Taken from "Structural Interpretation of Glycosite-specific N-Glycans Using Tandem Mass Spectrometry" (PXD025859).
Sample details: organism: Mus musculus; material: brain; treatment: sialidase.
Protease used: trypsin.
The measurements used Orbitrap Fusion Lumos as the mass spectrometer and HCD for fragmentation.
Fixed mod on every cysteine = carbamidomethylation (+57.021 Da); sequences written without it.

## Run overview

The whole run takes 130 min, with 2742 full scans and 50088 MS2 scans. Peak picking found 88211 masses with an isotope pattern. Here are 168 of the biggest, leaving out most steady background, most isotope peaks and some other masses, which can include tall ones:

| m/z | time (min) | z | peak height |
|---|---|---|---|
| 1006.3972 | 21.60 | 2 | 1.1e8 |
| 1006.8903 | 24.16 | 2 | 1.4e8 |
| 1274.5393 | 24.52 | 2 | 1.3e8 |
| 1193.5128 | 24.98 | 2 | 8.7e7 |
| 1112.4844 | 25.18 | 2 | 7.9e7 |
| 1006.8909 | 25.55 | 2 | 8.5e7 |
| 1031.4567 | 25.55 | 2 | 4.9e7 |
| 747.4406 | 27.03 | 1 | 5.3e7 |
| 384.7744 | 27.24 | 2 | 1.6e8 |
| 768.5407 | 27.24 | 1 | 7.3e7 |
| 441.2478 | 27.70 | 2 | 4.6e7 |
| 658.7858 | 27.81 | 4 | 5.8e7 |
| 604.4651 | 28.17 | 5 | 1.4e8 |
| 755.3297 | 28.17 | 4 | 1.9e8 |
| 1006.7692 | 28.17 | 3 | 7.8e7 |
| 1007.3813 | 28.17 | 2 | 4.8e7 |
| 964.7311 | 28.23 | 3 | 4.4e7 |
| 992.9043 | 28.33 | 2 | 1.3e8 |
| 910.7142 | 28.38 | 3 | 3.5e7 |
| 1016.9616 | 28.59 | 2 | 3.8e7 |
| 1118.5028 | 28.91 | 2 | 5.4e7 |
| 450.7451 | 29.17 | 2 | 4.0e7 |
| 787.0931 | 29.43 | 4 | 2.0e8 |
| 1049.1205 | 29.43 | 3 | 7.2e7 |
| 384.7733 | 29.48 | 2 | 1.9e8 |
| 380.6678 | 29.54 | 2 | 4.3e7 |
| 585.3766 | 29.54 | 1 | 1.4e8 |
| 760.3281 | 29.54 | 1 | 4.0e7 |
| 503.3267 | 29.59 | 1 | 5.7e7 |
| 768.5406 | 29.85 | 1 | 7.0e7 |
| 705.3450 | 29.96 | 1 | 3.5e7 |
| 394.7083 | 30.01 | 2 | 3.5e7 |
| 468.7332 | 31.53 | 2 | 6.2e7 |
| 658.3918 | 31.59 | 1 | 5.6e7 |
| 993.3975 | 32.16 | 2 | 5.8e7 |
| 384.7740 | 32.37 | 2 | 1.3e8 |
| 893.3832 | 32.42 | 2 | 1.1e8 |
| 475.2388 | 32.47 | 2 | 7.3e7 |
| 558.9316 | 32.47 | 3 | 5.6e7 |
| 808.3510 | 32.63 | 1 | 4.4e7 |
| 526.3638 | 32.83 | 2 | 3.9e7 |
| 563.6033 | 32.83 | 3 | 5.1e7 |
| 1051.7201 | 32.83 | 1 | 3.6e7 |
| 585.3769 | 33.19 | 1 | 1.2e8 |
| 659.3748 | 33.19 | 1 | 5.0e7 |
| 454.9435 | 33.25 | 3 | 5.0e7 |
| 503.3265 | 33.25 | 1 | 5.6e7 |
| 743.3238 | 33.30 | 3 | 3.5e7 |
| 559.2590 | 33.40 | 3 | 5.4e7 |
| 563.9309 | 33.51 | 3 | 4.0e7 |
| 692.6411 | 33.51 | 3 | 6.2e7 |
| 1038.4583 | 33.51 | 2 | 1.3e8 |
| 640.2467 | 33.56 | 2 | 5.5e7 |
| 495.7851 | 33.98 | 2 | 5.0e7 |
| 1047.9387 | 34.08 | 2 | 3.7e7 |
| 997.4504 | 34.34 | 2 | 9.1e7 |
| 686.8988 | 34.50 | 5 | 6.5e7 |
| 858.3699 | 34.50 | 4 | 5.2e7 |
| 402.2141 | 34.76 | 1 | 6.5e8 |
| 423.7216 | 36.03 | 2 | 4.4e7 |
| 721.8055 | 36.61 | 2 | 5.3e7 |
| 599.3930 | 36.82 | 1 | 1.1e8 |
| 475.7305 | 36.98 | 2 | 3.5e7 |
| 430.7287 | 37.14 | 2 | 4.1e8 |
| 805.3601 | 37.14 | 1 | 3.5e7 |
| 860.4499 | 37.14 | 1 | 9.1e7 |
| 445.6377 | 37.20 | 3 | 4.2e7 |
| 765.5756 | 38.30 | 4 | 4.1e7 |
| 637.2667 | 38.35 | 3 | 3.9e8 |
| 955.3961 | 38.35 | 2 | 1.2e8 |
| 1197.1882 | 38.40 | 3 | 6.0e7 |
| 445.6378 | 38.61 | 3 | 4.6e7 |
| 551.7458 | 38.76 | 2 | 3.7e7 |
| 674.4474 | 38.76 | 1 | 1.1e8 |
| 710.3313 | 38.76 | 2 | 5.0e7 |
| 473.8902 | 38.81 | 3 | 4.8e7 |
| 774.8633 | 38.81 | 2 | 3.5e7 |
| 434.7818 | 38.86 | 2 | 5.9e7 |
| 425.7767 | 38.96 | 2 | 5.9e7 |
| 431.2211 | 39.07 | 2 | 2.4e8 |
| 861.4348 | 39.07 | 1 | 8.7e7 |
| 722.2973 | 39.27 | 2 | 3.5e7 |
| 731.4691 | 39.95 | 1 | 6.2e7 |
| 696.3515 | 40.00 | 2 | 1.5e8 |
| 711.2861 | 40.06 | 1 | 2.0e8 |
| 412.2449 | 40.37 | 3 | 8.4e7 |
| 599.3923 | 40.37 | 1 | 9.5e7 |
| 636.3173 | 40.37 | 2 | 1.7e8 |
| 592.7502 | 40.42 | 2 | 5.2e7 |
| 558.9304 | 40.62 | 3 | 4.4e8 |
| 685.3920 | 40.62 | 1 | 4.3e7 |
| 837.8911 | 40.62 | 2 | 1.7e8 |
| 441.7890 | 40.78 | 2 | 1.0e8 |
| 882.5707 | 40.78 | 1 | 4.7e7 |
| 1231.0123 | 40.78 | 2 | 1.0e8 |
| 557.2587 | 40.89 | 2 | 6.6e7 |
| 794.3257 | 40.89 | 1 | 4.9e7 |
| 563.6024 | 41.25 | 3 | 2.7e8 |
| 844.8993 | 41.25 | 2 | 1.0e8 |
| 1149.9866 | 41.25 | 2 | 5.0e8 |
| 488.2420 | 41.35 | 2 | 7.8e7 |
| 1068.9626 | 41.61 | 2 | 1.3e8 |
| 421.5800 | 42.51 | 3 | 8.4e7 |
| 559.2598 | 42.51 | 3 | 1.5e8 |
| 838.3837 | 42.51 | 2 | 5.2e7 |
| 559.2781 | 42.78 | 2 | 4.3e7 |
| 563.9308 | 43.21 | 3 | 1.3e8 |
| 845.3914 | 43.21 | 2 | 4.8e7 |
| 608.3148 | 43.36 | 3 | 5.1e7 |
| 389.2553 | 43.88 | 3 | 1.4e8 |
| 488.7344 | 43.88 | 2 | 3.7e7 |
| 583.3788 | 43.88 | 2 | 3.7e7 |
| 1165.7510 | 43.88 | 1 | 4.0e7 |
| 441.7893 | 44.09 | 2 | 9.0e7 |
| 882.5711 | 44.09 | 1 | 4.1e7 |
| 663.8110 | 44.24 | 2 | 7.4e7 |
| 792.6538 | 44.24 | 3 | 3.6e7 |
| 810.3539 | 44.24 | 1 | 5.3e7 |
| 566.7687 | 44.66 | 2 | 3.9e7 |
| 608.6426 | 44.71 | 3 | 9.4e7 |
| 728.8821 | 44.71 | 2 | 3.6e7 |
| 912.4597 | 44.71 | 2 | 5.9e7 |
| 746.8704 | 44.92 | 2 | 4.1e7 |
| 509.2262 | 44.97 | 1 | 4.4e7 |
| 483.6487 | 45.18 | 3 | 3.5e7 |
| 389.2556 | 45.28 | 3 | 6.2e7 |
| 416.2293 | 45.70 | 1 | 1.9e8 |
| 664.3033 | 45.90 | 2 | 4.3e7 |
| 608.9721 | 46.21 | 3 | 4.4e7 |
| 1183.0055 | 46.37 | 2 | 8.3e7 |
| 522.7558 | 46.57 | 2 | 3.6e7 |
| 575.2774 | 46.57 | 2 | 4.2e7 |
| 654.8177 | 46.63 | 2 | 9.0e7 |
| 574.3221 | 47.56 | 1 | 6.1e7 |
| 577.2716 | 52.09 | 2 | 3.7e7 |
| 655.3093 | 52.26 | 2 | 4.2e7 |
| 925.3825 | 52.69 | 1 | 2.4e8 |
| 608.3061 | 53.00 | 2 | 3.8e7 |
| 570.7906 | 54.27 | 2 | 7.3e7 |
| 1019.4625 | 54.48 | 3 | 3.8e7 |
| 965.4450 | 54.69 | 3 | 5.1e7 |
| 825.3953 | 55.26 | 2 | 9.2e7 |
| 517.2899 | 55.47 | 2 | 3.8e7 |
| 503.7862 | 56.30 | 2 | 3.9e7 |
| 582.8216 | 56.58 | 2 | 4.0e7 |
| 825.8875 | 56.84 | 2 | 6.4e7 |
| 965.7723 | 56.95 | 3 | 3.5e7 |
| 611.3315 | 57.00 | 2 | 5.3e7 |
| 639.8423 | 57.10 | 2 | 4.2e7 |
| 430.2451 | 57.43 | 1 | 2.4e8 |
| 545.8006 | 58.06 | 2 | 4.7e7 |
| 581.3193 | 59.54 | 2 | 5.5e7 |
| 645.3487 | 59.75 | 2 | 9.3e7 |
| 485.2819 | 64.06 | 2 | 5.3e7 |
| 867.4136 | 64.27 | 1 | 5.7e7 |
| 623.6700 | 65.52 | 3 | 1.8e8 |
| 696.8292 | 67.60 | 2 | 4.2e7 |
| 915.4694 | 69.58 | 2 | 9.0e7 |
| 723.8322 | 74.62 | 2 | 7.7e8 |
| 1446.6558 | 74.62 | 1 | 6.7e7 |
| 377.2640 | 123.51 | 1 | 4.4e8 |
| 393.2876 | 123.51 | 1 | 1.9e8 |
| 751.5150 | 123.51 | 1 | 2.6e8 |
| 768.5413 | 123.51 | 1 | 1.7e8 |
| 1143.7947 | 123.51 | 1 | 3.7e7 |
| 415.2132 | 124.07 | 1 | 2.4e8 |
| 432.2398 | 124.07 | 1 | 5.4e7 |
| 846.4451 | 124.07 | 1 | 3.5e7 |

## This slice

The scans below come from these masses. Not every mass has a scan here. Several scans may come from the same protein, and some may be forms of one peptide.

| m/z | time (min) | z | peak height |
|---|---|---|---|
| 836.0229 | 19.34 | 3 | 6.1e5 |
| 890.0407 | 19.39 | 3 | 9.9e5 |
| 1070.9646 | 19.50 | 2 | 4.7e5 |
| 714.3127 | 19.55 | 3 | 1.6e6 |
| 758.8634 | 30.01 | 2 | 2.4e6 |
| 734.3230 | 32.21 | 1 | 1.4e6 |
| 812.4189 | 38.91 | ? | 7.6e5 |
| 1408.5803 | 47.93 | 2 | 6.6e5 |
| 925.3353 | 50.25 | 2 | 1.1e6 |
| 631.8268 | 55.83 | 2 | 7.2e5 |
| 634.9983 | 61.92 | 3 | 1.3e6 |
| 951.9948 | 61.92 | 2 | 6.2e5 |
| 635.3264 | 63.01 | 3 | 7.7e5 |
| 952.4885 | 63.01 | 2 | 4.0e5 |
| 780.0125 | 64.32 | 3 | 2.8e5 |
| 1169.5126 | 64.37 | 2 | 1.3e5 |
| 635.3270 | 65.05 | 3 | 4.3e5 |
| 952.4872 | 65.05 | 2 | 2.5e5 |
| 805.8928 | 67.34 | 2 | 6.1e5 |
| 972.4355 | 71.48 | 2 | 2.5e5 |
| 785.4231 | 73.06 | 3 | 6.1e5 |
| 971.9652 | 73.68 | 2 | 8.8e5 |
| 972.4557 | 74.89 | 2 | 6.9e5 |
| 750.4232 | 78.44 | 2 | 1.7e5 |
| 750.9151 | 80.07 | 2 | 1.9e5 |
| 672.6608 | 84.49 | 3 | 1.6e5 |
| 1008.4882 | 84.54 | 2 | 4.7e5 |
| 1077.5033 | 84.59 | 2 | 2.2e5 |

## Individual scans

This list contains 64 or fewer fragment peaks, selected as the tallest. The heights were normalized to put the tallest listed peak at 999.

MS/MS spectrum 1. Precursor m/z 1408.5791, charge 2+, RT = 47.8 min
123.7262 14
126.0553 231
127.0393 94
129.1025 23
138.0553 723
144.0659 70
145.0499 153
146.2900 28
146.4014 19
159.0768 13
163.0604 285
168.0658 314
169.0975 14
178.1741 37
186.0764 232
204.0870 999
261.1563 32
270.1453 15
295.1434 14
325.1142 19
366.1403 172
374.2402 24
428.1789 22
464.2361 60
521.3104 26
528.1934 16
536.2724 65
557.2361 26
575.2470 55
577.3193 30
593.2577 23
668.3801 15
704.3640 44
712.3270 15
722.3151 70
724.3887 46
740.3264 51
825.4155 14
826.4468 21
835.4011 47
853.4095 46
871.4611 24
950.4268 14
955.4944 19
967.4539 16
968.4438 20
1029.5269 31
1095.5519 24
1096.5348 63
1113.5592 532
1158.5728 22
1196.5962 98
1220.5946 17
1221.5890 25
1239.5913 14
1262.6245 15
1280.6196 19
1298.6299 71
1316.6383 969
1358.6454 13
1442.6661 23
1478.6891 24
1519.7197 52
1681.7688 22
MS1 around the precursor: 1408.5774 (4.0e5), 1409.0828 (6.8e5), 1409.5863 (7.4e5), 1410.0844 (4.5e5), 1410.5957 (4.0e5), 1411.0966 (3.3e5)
Marked peaks: 129.10 -> y1-H2O, 138.06 -> HexNAc fragment oxonium, 144.07 -> HexNAc fragment oxonium, 159.08 -> b2, 168.07 -> HexNAc-2H2O oxonium, 186.08 -> HexNAc-H2O oxonium, 204.09 -> HexNAc oxonium, 261.16 -> y2, 295.14 -> int FF, 366.14 -> HexHexNAc oxonium, 374.24 -> y3, 428.18 -> b5-H2O, 521.31 -> y4, 528.19 -> Hex2HexNAc oxonium, 575.25 -> b6-H2O, 593.26 -> b6, 668.38 -> y5, 712.33 -> a7, 722.32 -> b7-H2O, 740.33 -> b7, 825.42 -> a8, 826.45 -> y7, 835.40 -> b8-H2O, 853.41 -> b8, 950.43 -> b9-NH3, 955.49 -> y8, 967.45 -> b9, 1113.56 -> Y0, 1316.64 -> Y1, 1519.72 -> Y2, 1681.77 -> Y3
Best hit: SAEGTFFIN(HexNAc2Hex8)K
ID confidence: high
Protein: Beta-hexosaminidase subunit alpha (Hexa, P29416)

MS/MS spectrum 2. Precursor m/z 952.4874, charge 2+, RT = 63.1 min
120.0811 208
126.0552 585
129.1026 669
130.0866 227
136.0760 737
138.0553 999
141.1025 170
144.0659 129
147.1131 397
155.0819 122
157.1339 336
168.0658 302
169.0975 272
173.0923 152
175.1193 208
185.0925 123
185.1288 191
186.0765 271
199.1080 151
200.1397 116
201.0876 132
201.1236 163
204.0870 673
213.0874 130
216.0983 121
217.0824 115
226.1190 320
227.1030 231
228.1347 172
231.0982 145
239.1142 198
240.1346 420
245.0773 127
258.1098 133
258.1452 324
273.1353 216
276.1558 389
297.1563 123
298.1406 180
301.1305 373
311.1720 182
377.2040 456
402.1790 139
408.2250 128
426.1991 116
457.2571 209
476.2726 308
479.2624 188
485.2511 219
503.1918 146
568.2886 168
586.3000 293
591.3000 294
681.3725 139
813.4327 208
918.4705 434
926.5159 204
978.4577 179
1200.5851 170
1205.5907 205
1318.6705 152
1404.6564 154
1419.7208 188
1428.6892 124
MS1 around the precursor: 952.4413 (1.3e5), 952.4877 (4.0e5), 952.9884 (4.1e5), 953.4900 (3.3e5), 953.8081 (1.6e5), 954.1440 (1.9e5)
Marked peaks: 129.10 -> y1-H2O, 130.09 -> y1-NH3, 136.08 -> Y immonium, 147.11 -> y1, 157.13 -> a2, 185.13 -> b2, 258.15 -> y2-H2O, 276.16 -> y2, 377.20 -> y3, 402.18 -> int YHT, 457.26 -> a4, 476.27 -> y4, 485.25 -> b4, 503.19 -> int CNID, 568.29 -> b5-H2O, 586.30 -> b5, 591.30 -> y5, 681.37 -> b6-H2O, 813.43 -> b7, 926.52 -> b8, 978.46 -> y8, 1200.59 -> b10, 1205.59 -> y10, 1318.67 -> y11, 1419.72 -> y12, 1428.69 -> b12
Best hit: AIYHTLNLCNIDVTQ(deam)K
ID confidence: very high
Protein: Isoform A1-I of V-type proton ATPase 116 kDa subunit a 1 (Atp6v0a1, Q9Z1G4-2) (or a close relative)

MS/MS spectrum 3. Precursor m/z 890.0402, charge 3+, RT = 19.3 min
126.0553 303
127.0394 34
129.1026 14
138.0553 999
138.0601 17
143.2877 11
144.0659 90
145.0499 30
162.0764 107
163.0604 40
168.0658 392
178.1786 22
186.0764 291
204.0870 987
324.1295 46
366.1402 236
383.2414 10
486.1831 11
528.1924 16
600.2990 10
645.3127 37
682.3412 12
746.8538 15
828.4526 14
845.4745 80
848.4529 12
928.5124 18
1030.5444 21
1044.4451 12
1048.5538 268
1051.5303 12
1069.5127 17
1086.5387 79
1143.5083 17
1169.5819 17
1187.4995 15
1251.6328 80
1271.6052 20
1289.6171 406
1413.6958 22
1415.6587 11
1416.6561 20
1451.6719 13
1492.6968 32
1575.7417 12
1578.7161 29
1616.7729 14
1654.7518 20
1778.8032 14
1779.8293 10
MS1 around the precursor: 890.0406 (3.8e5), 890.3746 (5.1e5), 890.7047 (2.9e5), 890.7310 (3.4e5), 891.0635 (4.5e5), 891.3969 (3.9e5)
Marked peaks: none
Best hit: unknown

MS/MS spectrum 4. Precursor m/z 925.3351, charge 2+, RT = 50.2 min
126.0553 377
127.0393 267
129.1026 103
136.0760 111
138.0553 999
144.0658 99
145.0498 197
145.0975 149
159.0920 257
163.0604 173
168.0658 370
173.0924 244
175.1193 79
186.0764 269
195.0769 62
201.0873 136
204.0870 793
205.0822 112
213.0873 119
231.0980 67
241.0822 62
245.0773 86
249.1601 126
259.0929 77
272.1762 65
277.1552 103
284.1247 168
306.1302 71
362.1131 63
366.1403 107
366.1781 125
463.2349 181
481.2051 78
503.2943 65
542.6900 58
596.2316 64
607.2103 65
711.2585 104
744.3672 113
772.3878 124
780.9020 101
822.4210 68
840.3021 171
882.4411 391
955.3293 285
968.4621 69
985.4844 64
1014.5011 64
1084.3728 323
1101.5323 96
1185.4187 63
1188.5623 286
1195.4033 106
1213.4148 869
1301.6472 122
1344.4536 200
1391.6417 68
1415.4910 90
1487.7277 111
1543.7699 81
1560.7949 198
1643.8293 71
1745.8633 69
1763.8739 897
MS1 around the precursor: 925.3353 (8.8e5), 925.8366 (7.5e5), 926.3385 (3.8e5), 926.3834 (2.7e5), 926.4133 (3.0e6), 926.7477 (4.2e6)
Marked peaks: 205.08 -> y2, 306.13 -> y3, 366.18 -> b3, 481.21 -> b4, 542.69 -> b9(2+), 596.23 -> b5, 607.21 -> b10(2+), 711.26 -> b6, 840.30 -> b7, 955.33 -> b8, 1084.37 -> b9, 1185.42 -> a10, 1195.40 -> b10-H2O, 1213.41 -> b10, 1344.45 -> b11, 1415.49 -> b12
Best hit: DLHDDDEDEEMAETAD
ID confidence: very high
Protein: Protein phosphatase inhibitor 2 (Ppp1r2, Q9DCL8)

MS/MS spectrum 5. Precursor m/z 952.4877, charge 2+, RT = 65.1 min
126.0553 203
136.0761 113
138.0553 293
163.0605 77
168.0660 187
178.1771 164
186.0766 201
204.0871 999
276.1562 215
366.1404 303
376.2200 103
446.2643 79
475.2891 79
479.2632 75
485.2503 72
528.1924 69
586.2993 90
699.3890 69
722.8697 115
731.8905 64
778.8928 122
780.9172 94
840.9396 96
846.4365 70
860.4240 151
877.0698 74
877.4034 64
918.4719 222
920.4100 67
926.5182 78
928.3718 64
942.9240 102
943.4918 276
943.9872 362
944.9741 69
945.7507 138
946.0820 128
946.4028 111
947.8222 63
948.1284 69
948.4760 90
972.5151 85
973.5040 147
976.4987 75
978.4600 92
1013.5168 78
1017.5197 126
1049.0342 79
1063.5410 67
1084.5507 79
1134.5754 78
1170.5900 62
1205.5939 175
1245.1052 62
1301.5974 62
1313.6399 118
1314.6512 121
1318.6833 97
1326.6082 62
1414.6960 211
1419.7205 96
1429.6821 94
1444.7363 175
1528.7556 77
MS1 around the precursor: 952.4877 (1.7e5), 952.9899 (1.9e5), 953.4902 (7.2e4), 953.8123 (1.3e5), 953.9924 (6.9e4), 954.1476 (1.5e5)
The same precursor as scan 2, but 2 min later. A modification may sit on another residue here, which would move the fragments between the two sites. Shared peaks include scan 2's b4, b5, b8, y8, y10, y11 and y12.
Marked peaks: 136.08 -> Y immonium, 376.22 -> y3, 475.29 -> y4, 485.25 -> b4, 586.30 -> b5, 699.39 -> b6, 778.89 -> y13(2+), 860.42 -> y14(2+), 926.52 -> b8, 943.49 -> prec-H2O(2+), 943.99 -> prec-H2O(2+) 13C, 978.46 -> y8, 1205.59 -> y10, 1314.65 -> b11, 1318.68 -> y11, 1419.72 -> y12, 1429.68 -> b12, 1528.76 -> b13
Best hit: AIYHTLNLCN(deam)IDVTQK
ID confidence: high
Protein: Isoform A1-I of V-type proton ATPase 116 kDa subunit a 1 (Atp6v0a1, Q9Z1G4-2) (or a close relative)

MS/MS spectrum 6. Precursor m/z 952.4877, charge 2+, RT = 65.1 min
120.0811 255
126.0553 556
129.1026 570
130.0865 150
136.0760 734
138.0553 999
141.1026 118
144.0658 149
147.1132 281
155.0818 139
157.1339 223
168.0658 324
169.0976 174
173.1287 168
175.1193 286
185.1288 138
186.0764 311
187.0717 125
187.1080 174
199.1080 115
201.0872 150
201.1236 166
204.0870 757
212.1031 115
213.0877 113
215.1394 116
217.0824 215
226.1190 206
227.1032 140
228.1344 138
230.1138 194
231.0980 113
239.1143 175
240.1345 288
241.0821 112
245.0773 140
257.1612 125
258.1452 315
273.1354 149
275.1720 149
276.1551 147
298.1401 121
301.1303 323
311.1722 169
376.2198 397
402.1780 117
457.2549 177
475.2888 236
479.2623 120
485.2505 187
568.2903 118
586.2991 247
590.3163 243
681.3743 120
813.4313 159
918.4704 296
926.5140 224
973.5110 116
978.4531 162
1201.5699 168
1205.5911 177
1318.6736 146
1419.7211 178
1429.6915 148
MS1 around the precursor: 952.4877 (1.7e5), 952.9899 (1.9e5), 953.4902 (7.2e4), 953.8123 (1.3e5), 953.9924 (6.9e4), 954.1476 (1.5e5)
Same precursor as scan 5 and at about the same time. The peaks in common include scan 5's b8, b12, y3, y4, y8, y10, y11 and y12.
Marked peaks: 129.10 -> y1-H2O, 130.09 -> y1-NH3, 136.08 -> Y immonium, 147.11 -> y1, 157.13 -> a2, 185.13 -> b2, 257.16 -> y2-H2O, 258.15 -> y2-NH3, 275.17 -> y2, 376.22 -> y3, 402.18 -> int YHT, 457.25 -> a4, 475.29 -> y4, 485.25 -> b4, 568.29 -> b5-H2O, 586.30 -> b5, 590.32 -> y5, 681.37 -> b6-H2O, 813.43 -> b7, 926.51 -> b8, 978.45 -> y8, 1201.57 -> b10, 1205.59 -> y10, 1318.67 -> y11, 1419.72 -> y12, 1429.69 -> b12
Best hit: AIYHTLNLCN(deam)IDVTQK
ID confidence: very high
Protein: Isoform A1-I of V-type proton ATPase 116 kDa subunit a 1 (Atp6v0a1, Q9Z1G4-2) (or a close relative)

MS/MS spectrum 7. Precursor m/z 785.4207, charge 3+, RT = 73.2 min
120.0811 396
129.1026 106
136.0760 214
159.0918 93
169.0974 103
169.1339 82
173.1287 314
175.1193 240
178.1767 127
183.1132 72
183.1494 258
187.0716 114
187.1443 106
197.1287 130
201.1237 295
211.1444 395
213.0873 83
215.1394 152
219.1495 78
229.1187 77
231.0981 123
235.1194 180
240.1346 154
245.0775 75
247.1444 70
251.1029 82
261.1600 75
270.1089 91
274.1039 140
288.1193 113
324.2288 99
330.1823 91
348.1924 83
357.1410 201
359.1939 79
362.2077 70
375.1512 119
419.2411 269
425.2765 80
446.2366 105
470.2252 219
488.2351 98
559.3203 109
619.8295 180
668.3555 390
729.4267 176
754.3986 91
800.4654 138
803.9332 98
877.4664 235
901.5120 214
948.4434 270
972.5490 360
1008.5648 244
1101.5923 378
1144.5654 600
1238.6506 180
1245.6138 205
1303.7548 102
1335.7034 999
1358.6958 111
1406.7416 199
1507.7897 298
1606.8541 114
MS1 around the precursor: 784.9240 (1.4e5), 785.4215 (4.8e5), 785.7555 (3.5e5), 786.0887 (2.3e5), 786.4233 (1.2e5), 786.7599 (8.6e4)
Marked peaks: 120.08 -> F immonium, 169.10 -> int AP, 173.13 -> a2, 175.12 -> y1, 183.11 -> b2-H2O, 187.07 -> int GE, 187.14 -> int TI-CO, 197.13 -> int TI-H2O, 201.12 -> b2, 213.09 -> int ET-H2O, 215.14 -> int TI, 219.15 -> int FV-CO, 231.10 -> int ET, 235.12 -> int PH, 240.13 -> b3-H2O, 247.14 -> int FV, 261.16 -> int IF, 270.11 -> int GET-H2O, 274.10 -> int SGE, 288.12 -> int GET, 330.18 -> int FVT-H2O, 348.19 -> int FVT, 362.21 -> int TIF, 375.15 -> int SGET, 446.24 -> y4, 470.23 -> b5-H2O, 488.24 -> b5, 559.32 -> y5, 619.83 -> y12(2+), 668.36 -> y13(2+), 729.43 -> y7, 754.40 -> y15(2+), 800.47 -> y8, 803.93 -> y16(2+), 877.47 -> y17(2+), 901.51 -> y9, 972.55 -> y10, 1101.59 -> y11, 1238.65 -> y12, 1335.70 -> y13, 1406.74 -> y14, 1507.79 -> y15, 1606.85 -> y16
Best hit: ISGETIFVTAPHEATAGIIGVN(deam)R
ID confidence: high
Protein: Clathrin heavy chain 1 (Cltc, Q68FD5)

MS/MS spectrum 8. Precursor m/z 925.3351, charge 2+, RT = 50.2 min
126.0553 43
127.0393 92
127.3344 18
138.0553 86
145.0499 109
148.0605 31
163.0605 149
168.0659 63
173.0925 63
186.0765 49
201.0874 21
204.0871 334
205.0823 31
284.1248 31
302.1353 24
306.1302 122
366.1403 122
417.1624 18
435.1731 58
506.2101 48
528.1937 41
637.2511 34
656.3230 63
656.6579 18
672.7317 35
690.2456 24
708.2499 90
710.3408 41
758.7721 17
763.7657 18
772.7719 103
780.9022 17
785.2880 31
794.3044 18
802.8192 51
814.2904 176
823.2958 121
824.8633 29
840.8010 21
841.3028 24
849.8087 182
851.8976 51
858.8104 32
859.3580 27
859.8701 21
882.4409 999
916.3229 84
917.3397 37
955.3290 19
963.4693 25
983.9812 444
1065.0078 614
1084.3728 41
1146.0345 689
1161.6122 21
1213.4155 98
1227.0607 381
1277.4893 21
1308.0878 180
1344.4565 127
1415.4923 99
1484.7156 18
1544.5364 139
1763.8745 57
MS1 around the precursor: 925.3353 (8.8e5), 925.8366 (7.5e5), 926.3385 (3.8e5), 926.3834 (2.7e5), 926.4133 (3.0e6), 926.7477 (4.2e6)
Same precursor as scan 4 and at about the same time. Shared peaks include that scan's b8, b9, b10, b11, b12, y2 and y3.
Marked peaks: 205.08 -> y2, 284.12 -> int AET-H2O, 302.14 -> int AET, 306.13 -> y3, 417.16 -> y4-H2O, 435.17 -> y4, 506.21 -> y5, 637.25 -> y6, 672.73 -> b11(2+), 708.25 -> b12(2+), 763.77 -> b13-H2O(2+), 772.77 -> b13(2+), 814.29 -> b14-H2O(2+), 823.30 -> b14(2+), 849.81 -> b15-H2O(2+), 858.81 -> b15(2+), 916.32 -> prec-H2O(2+), 955.33 -> b8, 1084.37 -> b9, 1213.42 -> b10, 1344.46 -> b11, 1415.49 -> b12, 1544.54 -> b13
Best hit: DLHDDDEDEEMAETAD
ID confidence: very high
Protein: Protein phosphatase inhibitor 2 (Ppp1r2, Q9DCL8)

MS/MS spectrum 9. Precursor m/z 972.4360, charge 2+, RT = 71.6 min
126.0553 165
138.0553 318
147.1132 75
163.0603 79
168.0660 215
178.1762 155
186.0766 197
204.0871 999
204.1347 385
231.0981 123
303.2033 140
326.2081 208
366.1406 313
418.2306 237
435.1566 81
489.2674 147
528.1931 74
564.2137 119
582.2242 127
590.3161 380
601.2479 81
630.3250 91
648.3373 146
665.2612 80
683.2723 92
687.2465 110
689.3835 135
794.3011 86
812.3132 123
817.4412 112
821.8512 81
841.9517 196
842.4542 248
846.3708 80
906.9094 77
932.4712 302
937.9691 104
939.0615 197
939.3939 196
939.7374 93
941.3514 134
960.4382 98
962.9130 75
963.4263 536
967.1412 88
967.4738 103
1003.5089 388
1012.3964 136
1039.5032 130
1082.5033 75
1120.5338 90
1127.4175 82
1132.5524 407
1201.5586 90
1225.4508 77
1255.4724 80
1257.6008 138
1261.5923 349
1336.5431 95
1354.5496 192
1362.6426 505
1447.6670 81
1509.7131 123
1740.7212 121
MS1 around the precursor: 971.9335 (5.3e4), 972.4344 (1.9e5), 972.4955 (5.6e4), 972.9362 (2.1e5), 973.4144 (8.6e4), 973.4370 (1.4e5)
Marked peaks: 147.11 -> y1, 204.13 -> y2, 231.10 -> int TE, 303.20 -> y3, 418.23 -> y4, 435.16 -> b4, 489.27 -> y5, 564.21 -> b5-H2O, 582.22 -> b5, 590.32 -> y6, 665.26 -> b6-H2O, 683.27 -> b6, 689.38 -> y7, 794.30 -> b7-H2O, 812.31 -> b7, 817.44 -> y8, 906.91 -> y17(2+), 932.47 -> y9, 941.35 -> b8, 963.43 -> prec-H2O(2+), 1003.51 -> y10, 1012.40 -> b9, 1127.42 -> b10, 1132.55 -> y11, 1255.47 -> b11, 1261.59 -> y12, 1336.54 -> b12-H2O, 1354.55 -> b12, 1362.64 -> y13, 1509.71 -> y14, 1740.72 -> b16
Best hit: MTDSFTEQ(deam)ADQVTADVGK
ID confidence: very high
Protein: Dihydropteridine reductase (Qdpr, Q8BVI4)

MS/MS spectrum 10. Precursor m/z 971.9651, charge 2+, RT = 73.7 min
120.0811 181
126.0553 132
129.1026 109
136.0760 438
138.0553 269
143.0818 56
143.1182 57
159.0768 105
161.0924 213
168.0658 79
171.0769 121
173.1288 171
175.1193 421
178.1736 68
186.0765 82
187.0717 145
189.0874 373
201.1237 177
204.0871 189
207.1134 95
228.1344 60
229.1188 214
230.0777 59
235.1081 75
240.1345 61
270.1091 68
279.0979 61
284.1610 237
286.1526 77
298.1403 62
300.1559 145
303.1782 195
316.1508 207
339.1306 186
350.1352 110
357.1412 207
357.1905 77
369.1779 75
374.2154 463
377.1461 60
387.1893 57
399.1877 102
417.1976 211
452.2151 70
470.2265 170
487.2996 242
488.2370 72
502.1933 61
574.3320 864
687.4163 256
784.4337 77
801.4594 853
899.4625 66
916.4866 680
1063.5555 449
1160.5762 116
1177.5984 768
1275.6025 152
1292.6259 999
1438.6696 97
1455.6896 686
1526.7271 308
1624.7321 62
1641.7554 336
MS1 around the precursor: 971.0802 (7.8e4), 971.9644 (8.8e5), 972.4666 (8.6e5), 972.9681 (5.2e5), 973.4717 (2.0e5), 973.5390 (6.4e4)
Marked peaks: 120.08 -> F immonium, 136.08 -> Y immonium, 159.08 -> int DA-CO, 161.09 -> a2, 171.08 -> b2-H2O, 173.13 -> int SI-CO, 175.12 -> y1, 187.07 -> int DA, 189.09 -> b2, 201.12 -> int SI, 207.11 -> int AY-CO, 228.13 -> int NI, 229.12 -> int ID, 230.08 -> int DN, 235.11 -> int AY, 279.10 -> int YD, 284.16 -> b3-H2O, 286.15 -> y2-NH3, 298.14 -> int SID-H2O, 300.16 -> int IDA, 303.18 -> y2, 316.15 -> int SID, 350.14 -> int DAY, 357.19 -> y3-NH3, 374.22 -> y3, 377.15 -> int DNF, 387.19 -> int SIDA, 399.19 -> b4-H2O, 417.20 -> b4, 470.23 -> b5-H2O, 487.30 -> y4, 488.24 -> b5, 574.33 -> y5, 687.42 -> y6, 784.43 -> y7-NH3, 801.46 -> y7, 899.46 -> y8-NH3, 916.49 -> y8, 1063.56 -> y9, 1160.58 -> y10-NH3, 1177.60 -> y10, 1275.60 -> y11-NH3, 1292.63 -> y11, 1438.67 -> y12-NH3, 1455.69 -> y12, 1526.73 -> y13, 1624.73 -> y14-NH3, 1641.76 -> y14
Best hit: TSIDAYDNFDNISLAQR
ID confidence: very high
Protein: Clathrin heavy chain 1 (Cltc, Q68FD5)

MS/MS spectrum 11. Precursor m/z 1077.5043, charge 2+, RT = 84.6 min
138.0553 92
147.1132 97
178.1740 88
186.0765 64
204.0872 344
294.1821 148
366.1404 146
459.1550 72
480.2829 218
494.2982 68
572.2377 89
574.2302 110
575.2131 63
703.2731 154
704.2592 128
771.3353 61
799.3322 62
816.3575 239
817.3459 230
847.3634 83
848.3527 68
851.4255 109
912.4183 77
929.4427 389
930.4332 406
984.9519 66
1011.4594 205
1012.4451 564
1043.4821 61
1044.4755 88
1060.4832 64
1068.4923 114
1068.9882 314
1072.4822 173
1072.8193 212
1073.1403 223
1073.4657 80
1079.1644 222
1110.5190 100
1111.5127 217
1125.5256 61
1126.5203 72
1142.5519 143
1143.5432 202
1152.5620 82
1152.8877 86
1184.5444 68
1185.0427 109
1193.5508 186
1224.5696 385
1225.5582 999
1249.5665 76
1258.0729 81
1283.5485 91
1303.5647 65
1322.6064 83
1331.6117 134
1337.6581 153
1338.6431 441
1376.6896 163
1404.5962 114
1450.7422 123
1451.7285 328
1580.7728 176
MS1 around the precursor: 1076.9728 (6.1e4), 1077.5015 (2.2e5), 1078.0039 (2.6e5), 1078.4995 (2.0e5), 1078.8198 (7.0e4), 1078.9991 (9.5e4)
Marked peaks: 147.11 -> y1, 294.18 -> y2, 494.30 -> y4, 574.23 -> b5, 703.27 -> b6, 799.33 -> b7-NH3, 816.36 -> b7, 912.42 -> b8-NH3, 929.44 -> b8, 984.95 -> y16(2+), 1012.45 -> y8, 1043.48 -> b9, 1068.49 -> prec-H2O(2+), 1068.99 -> prec-NH3(2+), 1111.51 -> y9, 1125.53 -> b10-NH3, 1126.52 -> b10-NH3 13C, 1142.55 -> b10, 1225.56 -> y10, 1338.64 -> y11, 1451.73 -> y12, 1580.77 -> y13
Best hit: GQCDLELINVCNEN(deam)SLFK
ID confidence: very low
Other candidates: GQCDLELIN(deam)VCNENSLFK - very low; GQCDLELINVCN(deam)ENSLFK - very low
Localization is not certain.
Protein: Clathrin heavy chain 1 (Cltc, Q68FD5), if the peptide is right

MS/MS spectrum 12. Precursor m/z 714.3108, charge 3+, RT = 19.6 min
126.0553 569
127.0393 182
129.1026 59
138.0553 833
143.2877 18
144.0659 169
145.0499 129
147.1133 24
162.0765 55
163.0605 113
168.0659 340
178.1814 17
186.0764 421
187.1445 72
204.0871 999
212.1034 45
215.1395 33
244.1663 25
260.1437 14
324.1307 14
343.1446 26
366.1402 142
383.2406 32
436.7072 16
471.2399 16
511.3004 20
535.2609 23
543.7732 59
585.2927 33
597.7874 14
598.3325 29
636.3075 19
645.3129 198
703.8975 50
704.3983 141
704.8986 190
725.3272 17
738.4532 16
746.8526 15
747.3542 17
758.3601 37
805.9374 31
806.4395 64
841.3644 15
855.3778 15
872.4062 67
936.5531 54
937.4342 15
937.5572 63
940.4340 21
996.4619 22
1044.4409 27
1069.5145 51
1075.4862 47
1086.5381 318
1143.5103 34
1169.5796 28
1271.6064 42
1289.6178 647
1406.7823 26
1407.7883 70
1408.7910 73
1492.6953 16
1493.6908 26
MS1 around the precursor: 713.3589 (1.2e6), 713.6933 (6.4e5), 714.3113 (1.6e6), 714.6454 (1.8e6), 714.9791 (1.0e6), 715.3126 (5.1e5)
Marked peaks: 129.10 -> y1-H2O, 138.06 -> HexNAc fragment oxonium, 144.07 -> HexNAc fragment oxonium, 147.11 -> y1, 168.07 -> HexNAc-2H2O oxonium, 186.08 -> HexNAc-H2O oxonium, 187.14 -> a2, 204.09 -> HexNAc oxonium, 215.14 -> b2, 366.14 -> HexHexNAc oxonium, 383.24 -> y3, 436.71 -> y8(2+), 511.30 -> y5, 543.77 -> Y0(2+), 598.33 -> y6, 645.31 -> Y1(2+), 746.85 -> Y2(2+), 747.35 -> Y2(2+) 13C, 758.36 -> y7, 841.36 -> b8, 855.38 -> y8-NH3, 872.41 -> y8, 940.43 -> b9, 1086.54 -> Y0, 1289.62 -> Y1, 1492.70 -> Y2, 1493.69 -> Y2 13C
Best hit: TLN(HexNAc2Hex4)CSGAHVK
ID confidence: high
Protein: Disintegrin and metalloproteinase domain-containing protein 22 (Adam22, Q9R1V6)

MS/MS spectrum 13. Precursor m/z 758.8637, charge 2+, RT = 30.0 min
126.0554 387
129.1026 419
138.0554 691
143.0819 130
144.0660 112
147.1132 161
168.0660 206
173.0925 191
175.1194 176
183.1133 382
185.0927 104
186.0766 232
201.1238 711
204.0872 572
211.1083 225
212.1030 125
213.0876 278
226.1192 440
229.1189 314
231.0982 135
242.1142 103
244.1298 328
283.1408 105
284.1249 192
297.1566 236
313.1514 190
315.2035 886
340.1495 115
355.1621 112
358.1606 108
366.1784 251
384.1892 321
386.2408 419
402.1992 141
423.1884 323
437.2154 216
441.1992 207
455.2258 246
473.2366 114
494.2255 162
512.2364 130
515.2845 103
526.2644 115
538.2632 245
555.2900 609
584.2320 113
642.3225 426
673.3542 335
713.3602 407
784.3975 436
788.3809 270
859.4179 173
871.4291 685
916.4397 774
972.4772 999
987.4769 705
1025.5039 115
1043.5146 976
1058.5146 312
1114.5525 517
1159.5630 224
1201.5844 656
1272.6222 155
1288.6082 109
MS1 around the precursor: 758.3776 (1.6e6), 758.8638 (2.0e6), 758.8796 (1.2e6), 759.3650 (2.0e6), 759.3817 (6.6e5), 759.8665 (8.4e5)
Marked peaks: 129.10 -> y1-H2O, 147.11 -> y1, 201.12 -> a2, 211.11 -> b2-H2O, 226.12 -> int TAA-H2O, 229.12 -> b2, 244.13 -> int TAA, 315.20 -> y3, 340.15 -> b3-H2O, 358.16 -> b3, 386.24 -> y4, 441.20 -> b4-H2O, 512.24 -> b5-H2O, 515.28 -> y5, 673.35 -> y7, 788.38 -> y8, 859.42 -> y9, 916.44 -> y10, 987.48 -> y11, 1058.51 -> y12, 1159.56 -> y13, 1288.61 -> y14
Best hit: EVETAAGADGTEAPAK
ID confidence: very high
Protein: Spliceosome RNA helicase Ddx39b (Ddx39b, Q9Z1N5)

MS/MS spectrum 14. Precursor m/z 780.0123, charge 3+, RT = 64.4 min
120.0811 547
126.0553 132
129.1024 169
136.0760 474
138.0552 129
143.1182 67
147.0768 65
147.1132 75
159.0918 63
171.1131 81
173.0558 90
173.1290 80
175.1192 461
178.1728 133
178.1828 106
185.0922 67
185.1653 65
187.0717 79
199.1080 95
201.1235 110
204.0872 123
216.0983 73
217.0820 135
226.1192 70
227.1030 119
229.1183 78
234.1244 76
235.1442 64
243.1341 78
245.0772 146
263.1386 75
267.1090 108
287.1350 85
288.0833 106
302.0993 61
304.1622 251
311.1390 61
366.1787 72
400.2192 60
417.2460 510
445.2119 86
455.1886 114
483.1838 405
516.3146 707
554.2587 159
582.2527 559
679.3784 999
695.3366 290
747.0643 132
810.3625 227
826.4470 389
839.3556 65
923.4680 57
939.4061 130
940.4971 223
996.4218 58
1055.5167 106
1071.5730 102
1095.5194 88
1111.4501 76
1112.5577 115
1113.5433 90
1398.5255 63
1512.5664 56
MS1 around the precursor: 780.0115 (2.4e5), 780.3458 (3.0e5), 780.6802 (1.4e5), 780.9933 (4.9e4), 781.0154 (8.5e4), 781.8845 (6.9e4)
Marked peaks: 120.08 -> F immonium, 136.08 -> Y immonium, 173.06 -> int GD, 175.12 -> y1, 187.07 -> int Q(deam)G, 201.12 -> int ID-CO, 217.08 -> b2, 229.12 -> int ID, 235.14 -> int YV-CO, 243.13 -> int IE, 245.08 -> int DE, 263.14 -> int YV, 267.11 -> int EH, 287.14 -> y2-NH3, 288.08 -> int GDD, 302.10 -> int DQ(deam)G, 304.16 -> y2, 311.14 -> int FY, 366.18 -> int EHV, 400.22 -> y3-NH3, 417.25 -> y3, 455.19 -> a4, 483.18 -> b4, 516.31 -> y4, 554.26 -> a5, 582.25 -> b5, 679.38 -> y5, 695.34 -> b6, 810.36 -> b7, 826.45 -> y6, 923.47 -> y7-NH3, 939.41 -> b8, 940.50 -> y7, 996.42 -> b9, 1055.52 -> y8, 1095.52 -> y9-NH3, 1111.45 -> b10, 1398.53 -> b13, 1512.57 -> b14
Best hit: TDEHVIDQ(deam)GDDGDNFYVIER
ID confidence: very high
Protein: cAMP-dependent protein kinase type II-alpha regulatory subunit (Prkar2a, P12367)

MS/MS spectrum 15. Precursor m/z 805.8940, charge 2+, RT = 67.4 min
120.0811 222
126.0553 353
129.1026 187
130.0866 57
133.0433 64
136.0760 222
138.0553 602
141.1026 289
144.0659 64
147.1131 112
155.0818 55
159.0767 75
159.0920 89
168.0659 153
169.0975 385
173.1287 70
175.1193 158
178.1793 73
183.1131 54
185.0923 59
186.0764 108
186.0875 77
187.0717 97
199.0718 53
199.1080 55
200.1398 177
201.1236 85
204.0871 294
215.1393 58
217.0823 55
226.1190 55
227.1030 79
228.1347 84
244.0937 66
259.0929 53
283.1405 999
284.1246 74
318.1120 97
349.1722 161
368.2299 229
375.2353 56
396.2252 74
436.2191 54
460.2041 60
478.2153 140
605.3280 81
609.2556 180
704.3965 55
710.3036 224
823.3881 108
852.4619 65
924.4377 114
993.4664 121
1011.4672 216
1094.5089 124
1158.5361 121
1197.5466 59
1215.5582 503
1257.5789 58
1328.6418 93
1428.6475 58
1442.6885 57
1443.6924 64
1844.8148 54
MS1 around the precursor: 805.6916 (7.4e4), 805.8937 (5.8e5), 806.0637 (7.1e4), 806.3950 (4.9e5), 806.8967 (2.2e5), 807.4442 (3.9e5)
Marked peaks: 120.08 -> F immonium, 129.10 -> y1-H2O, 130.09 -> y1-NH3, 141.10 -> a2, 147.11 -> y1, 169.10 -> b2, 186.09 -> int AN, 199.07 -> int ES-H2O, 200.14 -> int NI-CO, 215.14 -> int TL, 217.08 -> int ES, 228.13 -> int NI, 283.14 -> b3, 349.17 -> y3, 368.23 -> a4, 396.23 -> b4, 436.22 -> b5-NH3, 460.20 -> y4-H2O, 478.22 -> y4, 609.26 -> y5, 710.30 -> y6, 823.39 -> y7, 924.44 -> y8, 993.47 -> y9-H2O, 1011.47 -> y9, 1158.54 -> y10, 1197.55 -> y11-H2O, 1215.56 -> y11, 1328.64 -> y12, 1442.69 -> y13, 1443.69 -> y13 13C
Best hit: PANIGFSTLTMESDK
ID confidence: very high
Protein: Clathrin heavy chain 1 (Cltc, Q68FD5) (or a close relative)

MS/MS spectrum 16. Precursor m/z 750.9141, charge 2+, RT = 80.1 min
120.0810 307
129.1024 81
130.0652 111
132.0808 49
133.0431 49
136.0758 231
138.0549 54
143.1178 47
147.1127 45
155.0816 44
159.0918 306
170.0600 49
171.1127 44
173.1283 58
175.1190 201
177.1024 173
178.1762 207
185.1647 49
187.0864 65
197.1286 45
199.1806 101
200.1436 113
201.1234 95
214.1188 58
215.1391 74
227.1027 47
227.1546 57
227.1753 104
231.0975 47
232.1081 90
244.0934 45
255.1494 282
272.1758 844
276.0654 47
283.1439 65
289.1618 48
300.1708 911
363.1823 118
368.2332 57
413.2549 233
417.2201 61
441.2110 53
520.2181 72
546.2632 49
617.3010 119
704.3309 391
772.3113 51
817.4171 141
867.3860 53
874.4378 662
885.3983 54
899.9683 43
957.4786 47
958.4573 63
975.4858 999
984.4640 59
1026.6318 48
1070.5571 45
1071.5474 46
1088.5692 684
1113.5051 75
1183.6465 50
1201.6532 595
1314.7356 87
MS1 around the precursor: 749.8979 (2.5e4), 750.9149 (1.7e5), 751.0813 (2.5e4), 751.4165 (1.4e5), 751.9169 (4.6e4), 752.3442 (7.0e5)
Marked peaks: 143.12 -> int GI-CO, 159.09 -> W immonium, 171.11 -> int GI, 173.13 -> int IS-CO, 175.12 -> y1, 197.13 -> int LT-H2O, 199.18 -> int LL-CO, 201.12 -> int IS, 215.14 -> int LT, 227.18 -> int LL, 272.18 -> a2, 289.16 -> y2, 300.17 -> b2, 413.25 -> b3, 417.22 -> y3, 546.26 -> y4, 617.30 -> y5, 704.33 -> y6, 817.42 -> y7, 874.44 -> y8, 957.48 -> y9-H2O, 958.46 -> y9-NH3, 975.49 -> y9, 1070.56 -> y10-H2O, 1071.55 -> y10-NH3, 1088.57 -> y10, 1183.65 -> y11-H2O, 1201.65 -> y11, 1314.74 -> y12
Best hit: WLLLTGISAQ(deam)QNR
ID confidence: high
Other candidates: WLLLTGISAQQ(deam)NR - very low
Localization is not certain.
Protein: Clathrin heavy chain 1 (Cltc, Q68FD5)

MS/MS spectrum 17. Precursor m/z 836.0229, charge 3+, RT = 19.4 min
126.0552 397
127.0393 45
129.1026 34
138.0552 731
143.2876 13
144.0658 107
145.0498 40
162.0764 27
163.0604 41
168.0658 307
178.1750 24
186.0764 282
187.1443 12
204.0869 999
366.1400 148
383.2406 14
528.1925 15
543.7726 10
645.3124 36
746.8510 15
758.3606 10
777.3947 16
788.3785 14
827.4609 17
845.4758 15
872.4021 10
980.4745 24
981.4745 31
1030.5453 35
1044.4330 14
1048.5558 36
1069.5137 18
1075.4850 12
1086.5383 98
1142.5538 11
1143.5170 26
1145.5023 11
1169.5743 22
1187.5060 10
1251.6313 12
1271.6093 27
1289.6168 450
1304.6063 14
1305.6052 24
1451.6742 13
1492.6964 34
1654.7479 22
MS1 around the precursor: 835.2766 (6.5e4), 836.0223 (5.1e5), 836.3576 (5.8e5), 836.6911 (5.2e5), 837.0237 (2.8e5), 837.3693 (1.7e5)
Marked peaks: 129.10 -> y1-H2O, 138.06 -> HexNAc fragment oxonium, 144.07 -> HexNAc fragment oxonium, 168.07 -> HexNAc-2H2O oxonium, 186.08 -> HexNAc-H2O oxonium, 187.14 -> a2, 204.09 -> HexNAc oxonium, 366.14 -> HexHexNAc oxonium, 383.24 -> y3, 528.19 -> Hex2HexNAc oxonium, 543.77 -> Y0(2+), 645.31 -> Y1(2+), 746.85 -> Y2(2+), 758.36 -> y7, 872.40 -> y8, 1086.54 -> Y0, 1289.62 -> Y1, 1492.70 -> Y2, 1654.75 -> Y3
Best hit: TLN(HexNAc3Hex5)CSGAHVK
ID confidence: high
Protein: Disintegrin and metalloproteinase domain-containing protein 22 (Adam22, Q9R1V6)

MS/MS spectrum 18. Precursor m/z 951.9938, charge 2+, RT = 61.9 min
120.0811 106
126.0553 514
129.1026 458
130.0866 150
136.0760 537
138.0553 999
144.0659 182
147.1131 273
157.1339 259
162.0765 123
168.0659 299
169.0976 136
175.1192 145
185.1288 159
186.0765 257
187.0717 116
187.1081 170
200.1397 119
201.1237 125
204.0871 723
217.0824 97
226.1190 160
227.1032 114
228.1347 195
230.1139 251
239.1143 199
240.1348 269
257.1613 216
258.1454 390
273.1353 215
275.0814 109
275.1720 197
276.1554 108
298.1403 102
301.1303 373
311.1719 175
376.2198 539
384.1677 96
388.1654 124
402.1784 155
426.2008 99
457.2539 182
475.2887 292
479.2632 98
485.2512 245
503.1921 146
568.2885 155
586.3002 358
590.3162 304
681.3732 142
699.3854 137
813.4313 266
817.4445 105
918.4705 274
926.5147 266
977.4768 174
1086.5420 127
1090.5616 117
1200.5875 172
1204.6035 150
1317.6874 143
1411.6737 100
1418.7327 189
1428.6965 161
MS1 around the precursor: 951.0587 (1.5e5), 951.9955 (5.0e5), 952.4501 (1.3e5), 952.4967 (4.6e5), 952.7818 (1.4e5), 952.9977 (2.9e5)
Compared with scan 2, this peptide measures about 0.99 Da lighter. The peaks in common include that scan's b2, b4, b5, b7, b8, b10, b12 and y1. Moved by the same mass: that scan's y2 to 275.17, y3 to 376.22, y4 to 475.29, y5 to 590.32, y8 to 977.48.
Marked peaks: 129.10 -> y1-H2O, 130.09 -> y1-NH3, 136.08 -> Y immonium, 147.11 -> y1, 157.13 -> a2, 185.13 -> b2, 200.14 -> int LN-CO, 201.12 -> int VT, 228.13 -> int LN, 230.11 -> int TQ, 239.11 -> int HT, 257.16 -> y2-H2O, 258.15 -> y2-NH3, 273.14 -> int YH-CO, 275.08 -> int CN, 275.17 -> y2, 301.13 -> int YH, 376.22 -> y3, 384.17 -> int YHT-H2O, 388.17 -> int NLC, 402.18 -> int YHT, 457.25 -> a4, 475.29 -> y4, 485.25 -> b4, 503.19 -> int CNID, 568.29 -> b5-H2O, 586.30 -> b5, 590.32 -> y5, 681.37 -> b6-H2O, 699.39 -> b6, 813.43 -> b7, 817.44 -> y7, 926.51 -> b8, 977.48 -> y8, 1086.54 -> b9, 1090.56 -> y9, 1200.59 -> b10, 1204.60 -> y10, 1317.69 -> y11, 1411.67 -> b12-NH3, 1418.73 -> y12, 1428.70 -> b12
Best hit: AIYHTLNLCNIDVTQK
ID confidence: very high
Protein: Isoform A1-I of V-type proton ATPase 116 kDa subunit a 1 (Atp6v0a1, Q9Z1G4-2) (or a close relative)

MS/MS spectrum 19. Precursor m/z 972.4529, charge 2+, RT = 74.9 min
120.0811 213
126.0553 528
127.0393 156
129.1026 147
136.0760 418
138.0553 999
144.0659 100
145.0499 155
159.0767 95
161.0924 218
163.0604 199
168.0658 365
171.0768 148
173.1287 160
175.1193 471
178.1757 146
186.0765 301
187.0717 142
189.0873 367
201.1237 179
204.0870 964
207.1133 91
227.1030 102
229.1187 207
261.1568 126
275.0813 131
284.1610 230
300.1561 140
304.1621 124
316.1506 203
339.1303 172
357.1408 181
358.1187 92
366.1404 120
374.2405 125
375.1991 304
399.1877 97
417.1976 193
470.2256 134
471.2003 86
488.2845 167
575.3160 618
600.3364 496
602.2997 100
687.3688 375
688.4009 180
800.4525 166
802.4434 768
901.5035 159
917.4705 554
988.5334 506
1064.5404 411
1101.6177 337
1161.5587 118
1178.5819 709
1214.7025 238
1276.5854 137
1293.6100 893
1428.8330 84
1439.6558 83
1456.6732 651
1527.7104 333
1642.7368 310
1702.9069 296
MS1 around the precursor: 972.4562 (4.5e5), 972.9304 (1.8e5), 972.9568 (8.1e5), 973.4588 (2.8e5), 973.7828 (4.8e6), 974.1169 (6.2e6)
Against scan 10, this peptide measures about 0.98 Da heavier. Recurring here: that scan's b2, b4 and y1. Moved by the same mass: that scan's y2 to 304.16, y3 to 375.20, y4 to 488.28, y5 to 575.32, y6 to 688.40.
Marked peaks: 120.08 -> F immonium, 136.08 -> Y immonium, 159.08 -> int DA-CO, 161.09 -> a2, 171.08 -> b2-H2O, 173.13 -> int SI-CO, 175.12 -> y1, 187.07 -> int DA, 189.09 -> b2, 201.12 -> int SI, 229.12 -> int ID, 284.16 -> b3-H2O, 300.16 -> int IDA, 304.16 -> y2, 316.15 -> int SID, 375.20 -> y3, 399.19 -> b4-H2O, 417.20 -> b4, 470.23 -> b5-H2O, 488.28 -> y4, 575.32 -> y5, 688.40 -> y6, 802.44 -> y7, 917.47 -> y8, 1064.54 -> y9, 1161.56 -> y10-NH3, 1178.58 -> y10, 1276.59 -> y11-NH3, 1293.61 -> y11, 1439.66 -> y12-NH3, 1456.67 -> y12, 1527.71 -> y13, 1642.74 -> y14
Best hit: TSIDAYDNFDNISLAQ(deam)R
ID confidence: very high
Protein: Clathrin heavy chain 1 (Cltc, Q68FD5)

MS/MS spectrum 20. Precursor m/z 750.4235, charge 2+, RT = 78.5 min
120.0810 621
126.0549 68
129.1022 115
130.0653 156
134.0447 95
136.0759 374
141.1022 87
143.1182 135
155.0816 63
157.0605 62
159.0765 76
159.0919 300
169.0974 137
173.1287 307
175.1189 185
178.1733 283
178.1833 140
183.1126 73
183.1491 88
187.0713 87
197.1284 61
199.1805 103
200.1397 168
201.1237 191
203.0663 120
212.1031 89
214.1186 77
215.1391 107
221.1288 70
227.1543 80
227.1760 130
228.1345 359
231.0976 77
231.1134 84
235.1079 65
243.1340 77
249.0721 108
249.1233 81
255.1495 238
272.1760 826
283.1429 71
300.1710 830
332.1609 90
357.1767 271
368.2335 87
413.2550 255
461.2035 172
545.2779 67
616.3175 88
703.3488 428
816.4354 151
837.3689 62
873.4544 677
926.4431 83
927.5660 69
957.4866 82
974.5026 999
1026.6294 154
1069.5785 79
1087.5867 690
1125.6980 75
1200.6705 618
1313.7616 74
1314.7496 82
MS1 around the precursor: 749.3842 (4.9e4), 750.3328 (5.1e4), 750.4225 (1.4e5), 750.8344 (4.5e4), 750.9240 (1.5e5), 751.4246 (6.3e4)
Against scan 16, the neutral mass is about 0.98 Da lighter. The peaks in common include that scan's b2, b3 and y1. Moved by the same mass: that scan's y4 to 545.28, y5 to 616.32, y6 to 703.35, y7 to 816.44, y8 to 873.45.
Marked peaks: 159.08 -> int TG, 159.09 -> W immonium, 173.13 -> int IS-CO, 175.12 -> y1, 183.11 -> int IS-H2O, 197.13 -> int LT-H2O, 199.18 -> int LL-CO, 201.12 -> int IS, 215.14 -> int LT, 227.18 -> int LL, 272.18 -> a2, 300.17 -> b2, 413.26 -> b3, 545.28 -> y4, 616.32 -> y5, 703.35 -> y6, 816.44 -> y7, 873.45 -> y8, 974.50 -> y9, 1069.58 -> y10-H2O, 1087.59 -> y10, 1200.67 -> y11, 1313.76 -> y12
Best hit: WLLLTGISAQQNR
ID confidence: very high
Protein: Clathrin heavy chain 1 (Cltc, Q68FD5)

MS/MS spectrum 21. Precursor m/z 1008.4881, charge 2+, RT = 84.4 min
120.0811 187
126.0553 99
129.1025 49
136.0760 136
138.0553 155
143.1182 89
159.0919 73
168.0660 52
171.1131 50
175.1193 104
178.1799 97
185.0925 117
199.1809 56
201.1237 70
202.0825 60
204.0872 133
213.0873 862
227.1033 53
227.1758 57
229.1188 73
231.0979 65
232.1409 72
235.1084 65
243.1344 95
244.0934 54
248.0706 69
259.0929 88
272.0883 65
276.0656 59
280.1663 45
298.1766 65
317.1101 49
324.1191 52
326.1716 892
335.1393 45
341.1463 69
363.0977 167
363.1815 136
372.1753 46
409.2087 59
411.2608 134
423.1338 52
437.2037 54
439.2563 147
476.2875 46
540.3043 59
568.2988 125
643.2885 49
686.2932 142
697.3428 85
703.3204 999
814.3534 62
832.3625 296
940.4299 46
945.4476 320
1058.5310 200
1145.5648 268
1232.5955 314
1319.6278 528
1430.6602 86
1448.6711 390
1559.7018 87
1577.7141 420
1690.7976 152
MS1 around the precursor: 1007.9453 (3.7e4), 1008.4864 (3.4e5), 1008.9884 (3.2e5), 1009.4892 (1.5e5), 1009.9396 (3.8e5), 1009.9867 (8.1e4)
Marked peaks: 175.12 -> y1, 185.09 -> a2, 199.18 -> int LL-CO, 201.12 -> int SL, 213.09 -> b2, 227.10 -> int EP, 227.18 -> int LL, 229.12 -> int DL, 231.10 -> int EE-CO, 232.14 -> y2, 243.13 -> int LE, 244.09 -> int NE, 259.09 -> int EE, 298.18 -> a3, 326.17 -> b3, 341.15 -> int EPN, 363.18 -> y3, 372.18 -> int LEE, 411.26 -> a4, 439.26 -> b4, 540.30 -> a5, 568.30 -> b5, 686.29 -> y6-NH3, 697.34 -> b6, 703.32 -> y6, 814.35 -> y7-H2O, 832.36 -> y7, 940.43 -> b9-H2O, 945.45 -> y8, 1058.53 -> y9, 1145.56 -> y10, 1232.60 -> y11, 1319.63 -> y12, 1430.66 -> y13-H2O, 1448.67 -> y13, 1559.70 -> y14-H2O, 1577.71 -> y14, 1690.80 -> y15
Best hit: PDLLEESSSLLEPNEMGR
ID confidence: very high
Protein: Isoform A1-I of V-type proton ATPase 116 kDa subunit a 1 (Atp6v0a1, Q9Z1G4-2) (or a close relative)

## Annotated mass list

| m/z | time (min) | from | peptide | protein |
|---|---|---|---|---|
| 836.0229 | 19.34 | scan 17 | TLN(HexNAc3Hex5)CSGAHVK | Adam22 |
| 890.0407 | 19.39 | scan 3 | not assigned | - |
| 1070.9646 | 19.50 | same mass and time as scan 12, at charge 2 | TLN(HexNAc2Hex4)CSGAHVK | Adam22 |
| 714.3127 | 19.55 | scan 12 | TLN(HexNAc2Hex4)CSGAHVK | Adam22 |
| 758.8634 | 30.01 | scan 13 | EVETAAGADGTEAPAK | Ddx39b |
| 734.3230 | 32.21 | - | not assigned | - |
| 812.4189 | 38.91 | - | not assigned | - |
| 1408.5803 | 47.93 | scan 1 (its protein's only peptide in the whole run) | SAEGTFFIN(HexNAc2Hex8)K | Hexa (rests on one peptide) |
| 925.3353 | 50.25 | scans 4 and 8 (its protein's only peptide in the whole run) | DLHDDDEDEEMAETAD | Ppp1r2 (rests on one peptide) |
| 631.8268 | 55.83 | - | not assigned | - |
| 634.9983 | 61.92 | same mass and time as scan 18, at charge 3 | AIYHTLNLCNIDVTQK | Atp6v0a1 (or a close relative) |
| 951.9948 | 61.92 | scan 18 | AIYHTLNLCNIDVTQK | Atp6v0a1 (or a close relative) |
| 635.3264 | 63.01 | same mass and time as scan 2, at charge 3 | AIYHTLNLCNIDVTQ(deam)K | Atp6v0a1 (or a close relative) |
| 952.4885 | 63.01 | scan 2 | AIYHTLNLCNIDVTQ(deam)K | Atp6v0a1 (or a close relative) |
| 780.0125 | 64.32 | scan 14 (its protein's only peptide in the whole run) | TDEHVIDQ(deam)GDDGDNFYVIER | Prkar2a (rests on one peptide) |
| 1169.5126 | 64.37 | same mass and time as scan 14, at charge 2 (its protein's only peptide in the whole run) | TDEHVIDQ(deam)GDDGDNFYVIER | Prkar2a (rests on one peptide) |
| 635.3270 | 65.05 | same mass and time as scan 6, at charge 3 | AIYHTLNLCN(deam)IDVTQK | Atp6v0a1 (or a close relative) |
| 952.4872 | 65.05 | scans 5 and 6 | AIYHTLNLCN(deam)IDVTQK | Atp6v0a1 (or a close relative) |
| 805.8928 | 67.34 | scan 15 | PANIGFSTLTMESDK | Cltc (or a close relative) |
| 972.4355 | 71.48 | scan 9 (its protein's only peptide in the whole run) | MTDSFTEQ(deam)ADQVTADVGK | Qdpr (rests on one peptide) |
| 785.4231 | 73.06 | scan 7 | ISGETIFVTAPHEATAGIIGVN(deam)R | Cltc |
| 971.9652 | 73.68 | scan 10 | TSIDAYDNFDNISLAQR | Cltc |
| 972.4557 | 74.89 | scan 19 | TSIDAYDNFDNISLAQ(deam)R | Cltc |
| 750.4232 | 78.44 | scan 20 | WLLLTGISAQQNR | Cltc |
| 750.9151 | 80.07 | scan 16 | WLLLTGISAQ(deam)QNR (site uncertain) | Cltc |
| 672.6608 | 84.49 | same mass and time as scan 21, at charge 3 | PDLLEESSSLLEPNEMGR | Atp6v0a1 (or a close relative) |
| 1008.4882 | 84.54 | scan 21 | PDLLEESSSLLEPNEMGR | Atp6v0a1 (or a close relative) |
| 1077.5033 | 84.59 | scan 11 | GQCDLELINVCNEN(deam)SLFK (only a guess) | Cltc, if the peptide is right |

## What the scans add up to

- Scans 2, 5, 6, 18 and 21: 2 peptides of Isoform A1-I of V-type proton ATPase 116 kDa subunit a 1 (Atp6v0a1, Q9Z1G4-2). These scans cover residues 145-162 and 302-317 of its 838 residues. Each could also come from a close relative.
- Scans 7, 10, 15, 16, 19 and 20: 4 peptides of Clathrin heavy chain 1 (Cltc, Q68FD5). These scans cover residues 22-36, 164-176, 298-320 and 1482-1498 of its 1675 residues. 1 of the peptides could also come from a close relative. Scan 11 may belong here too.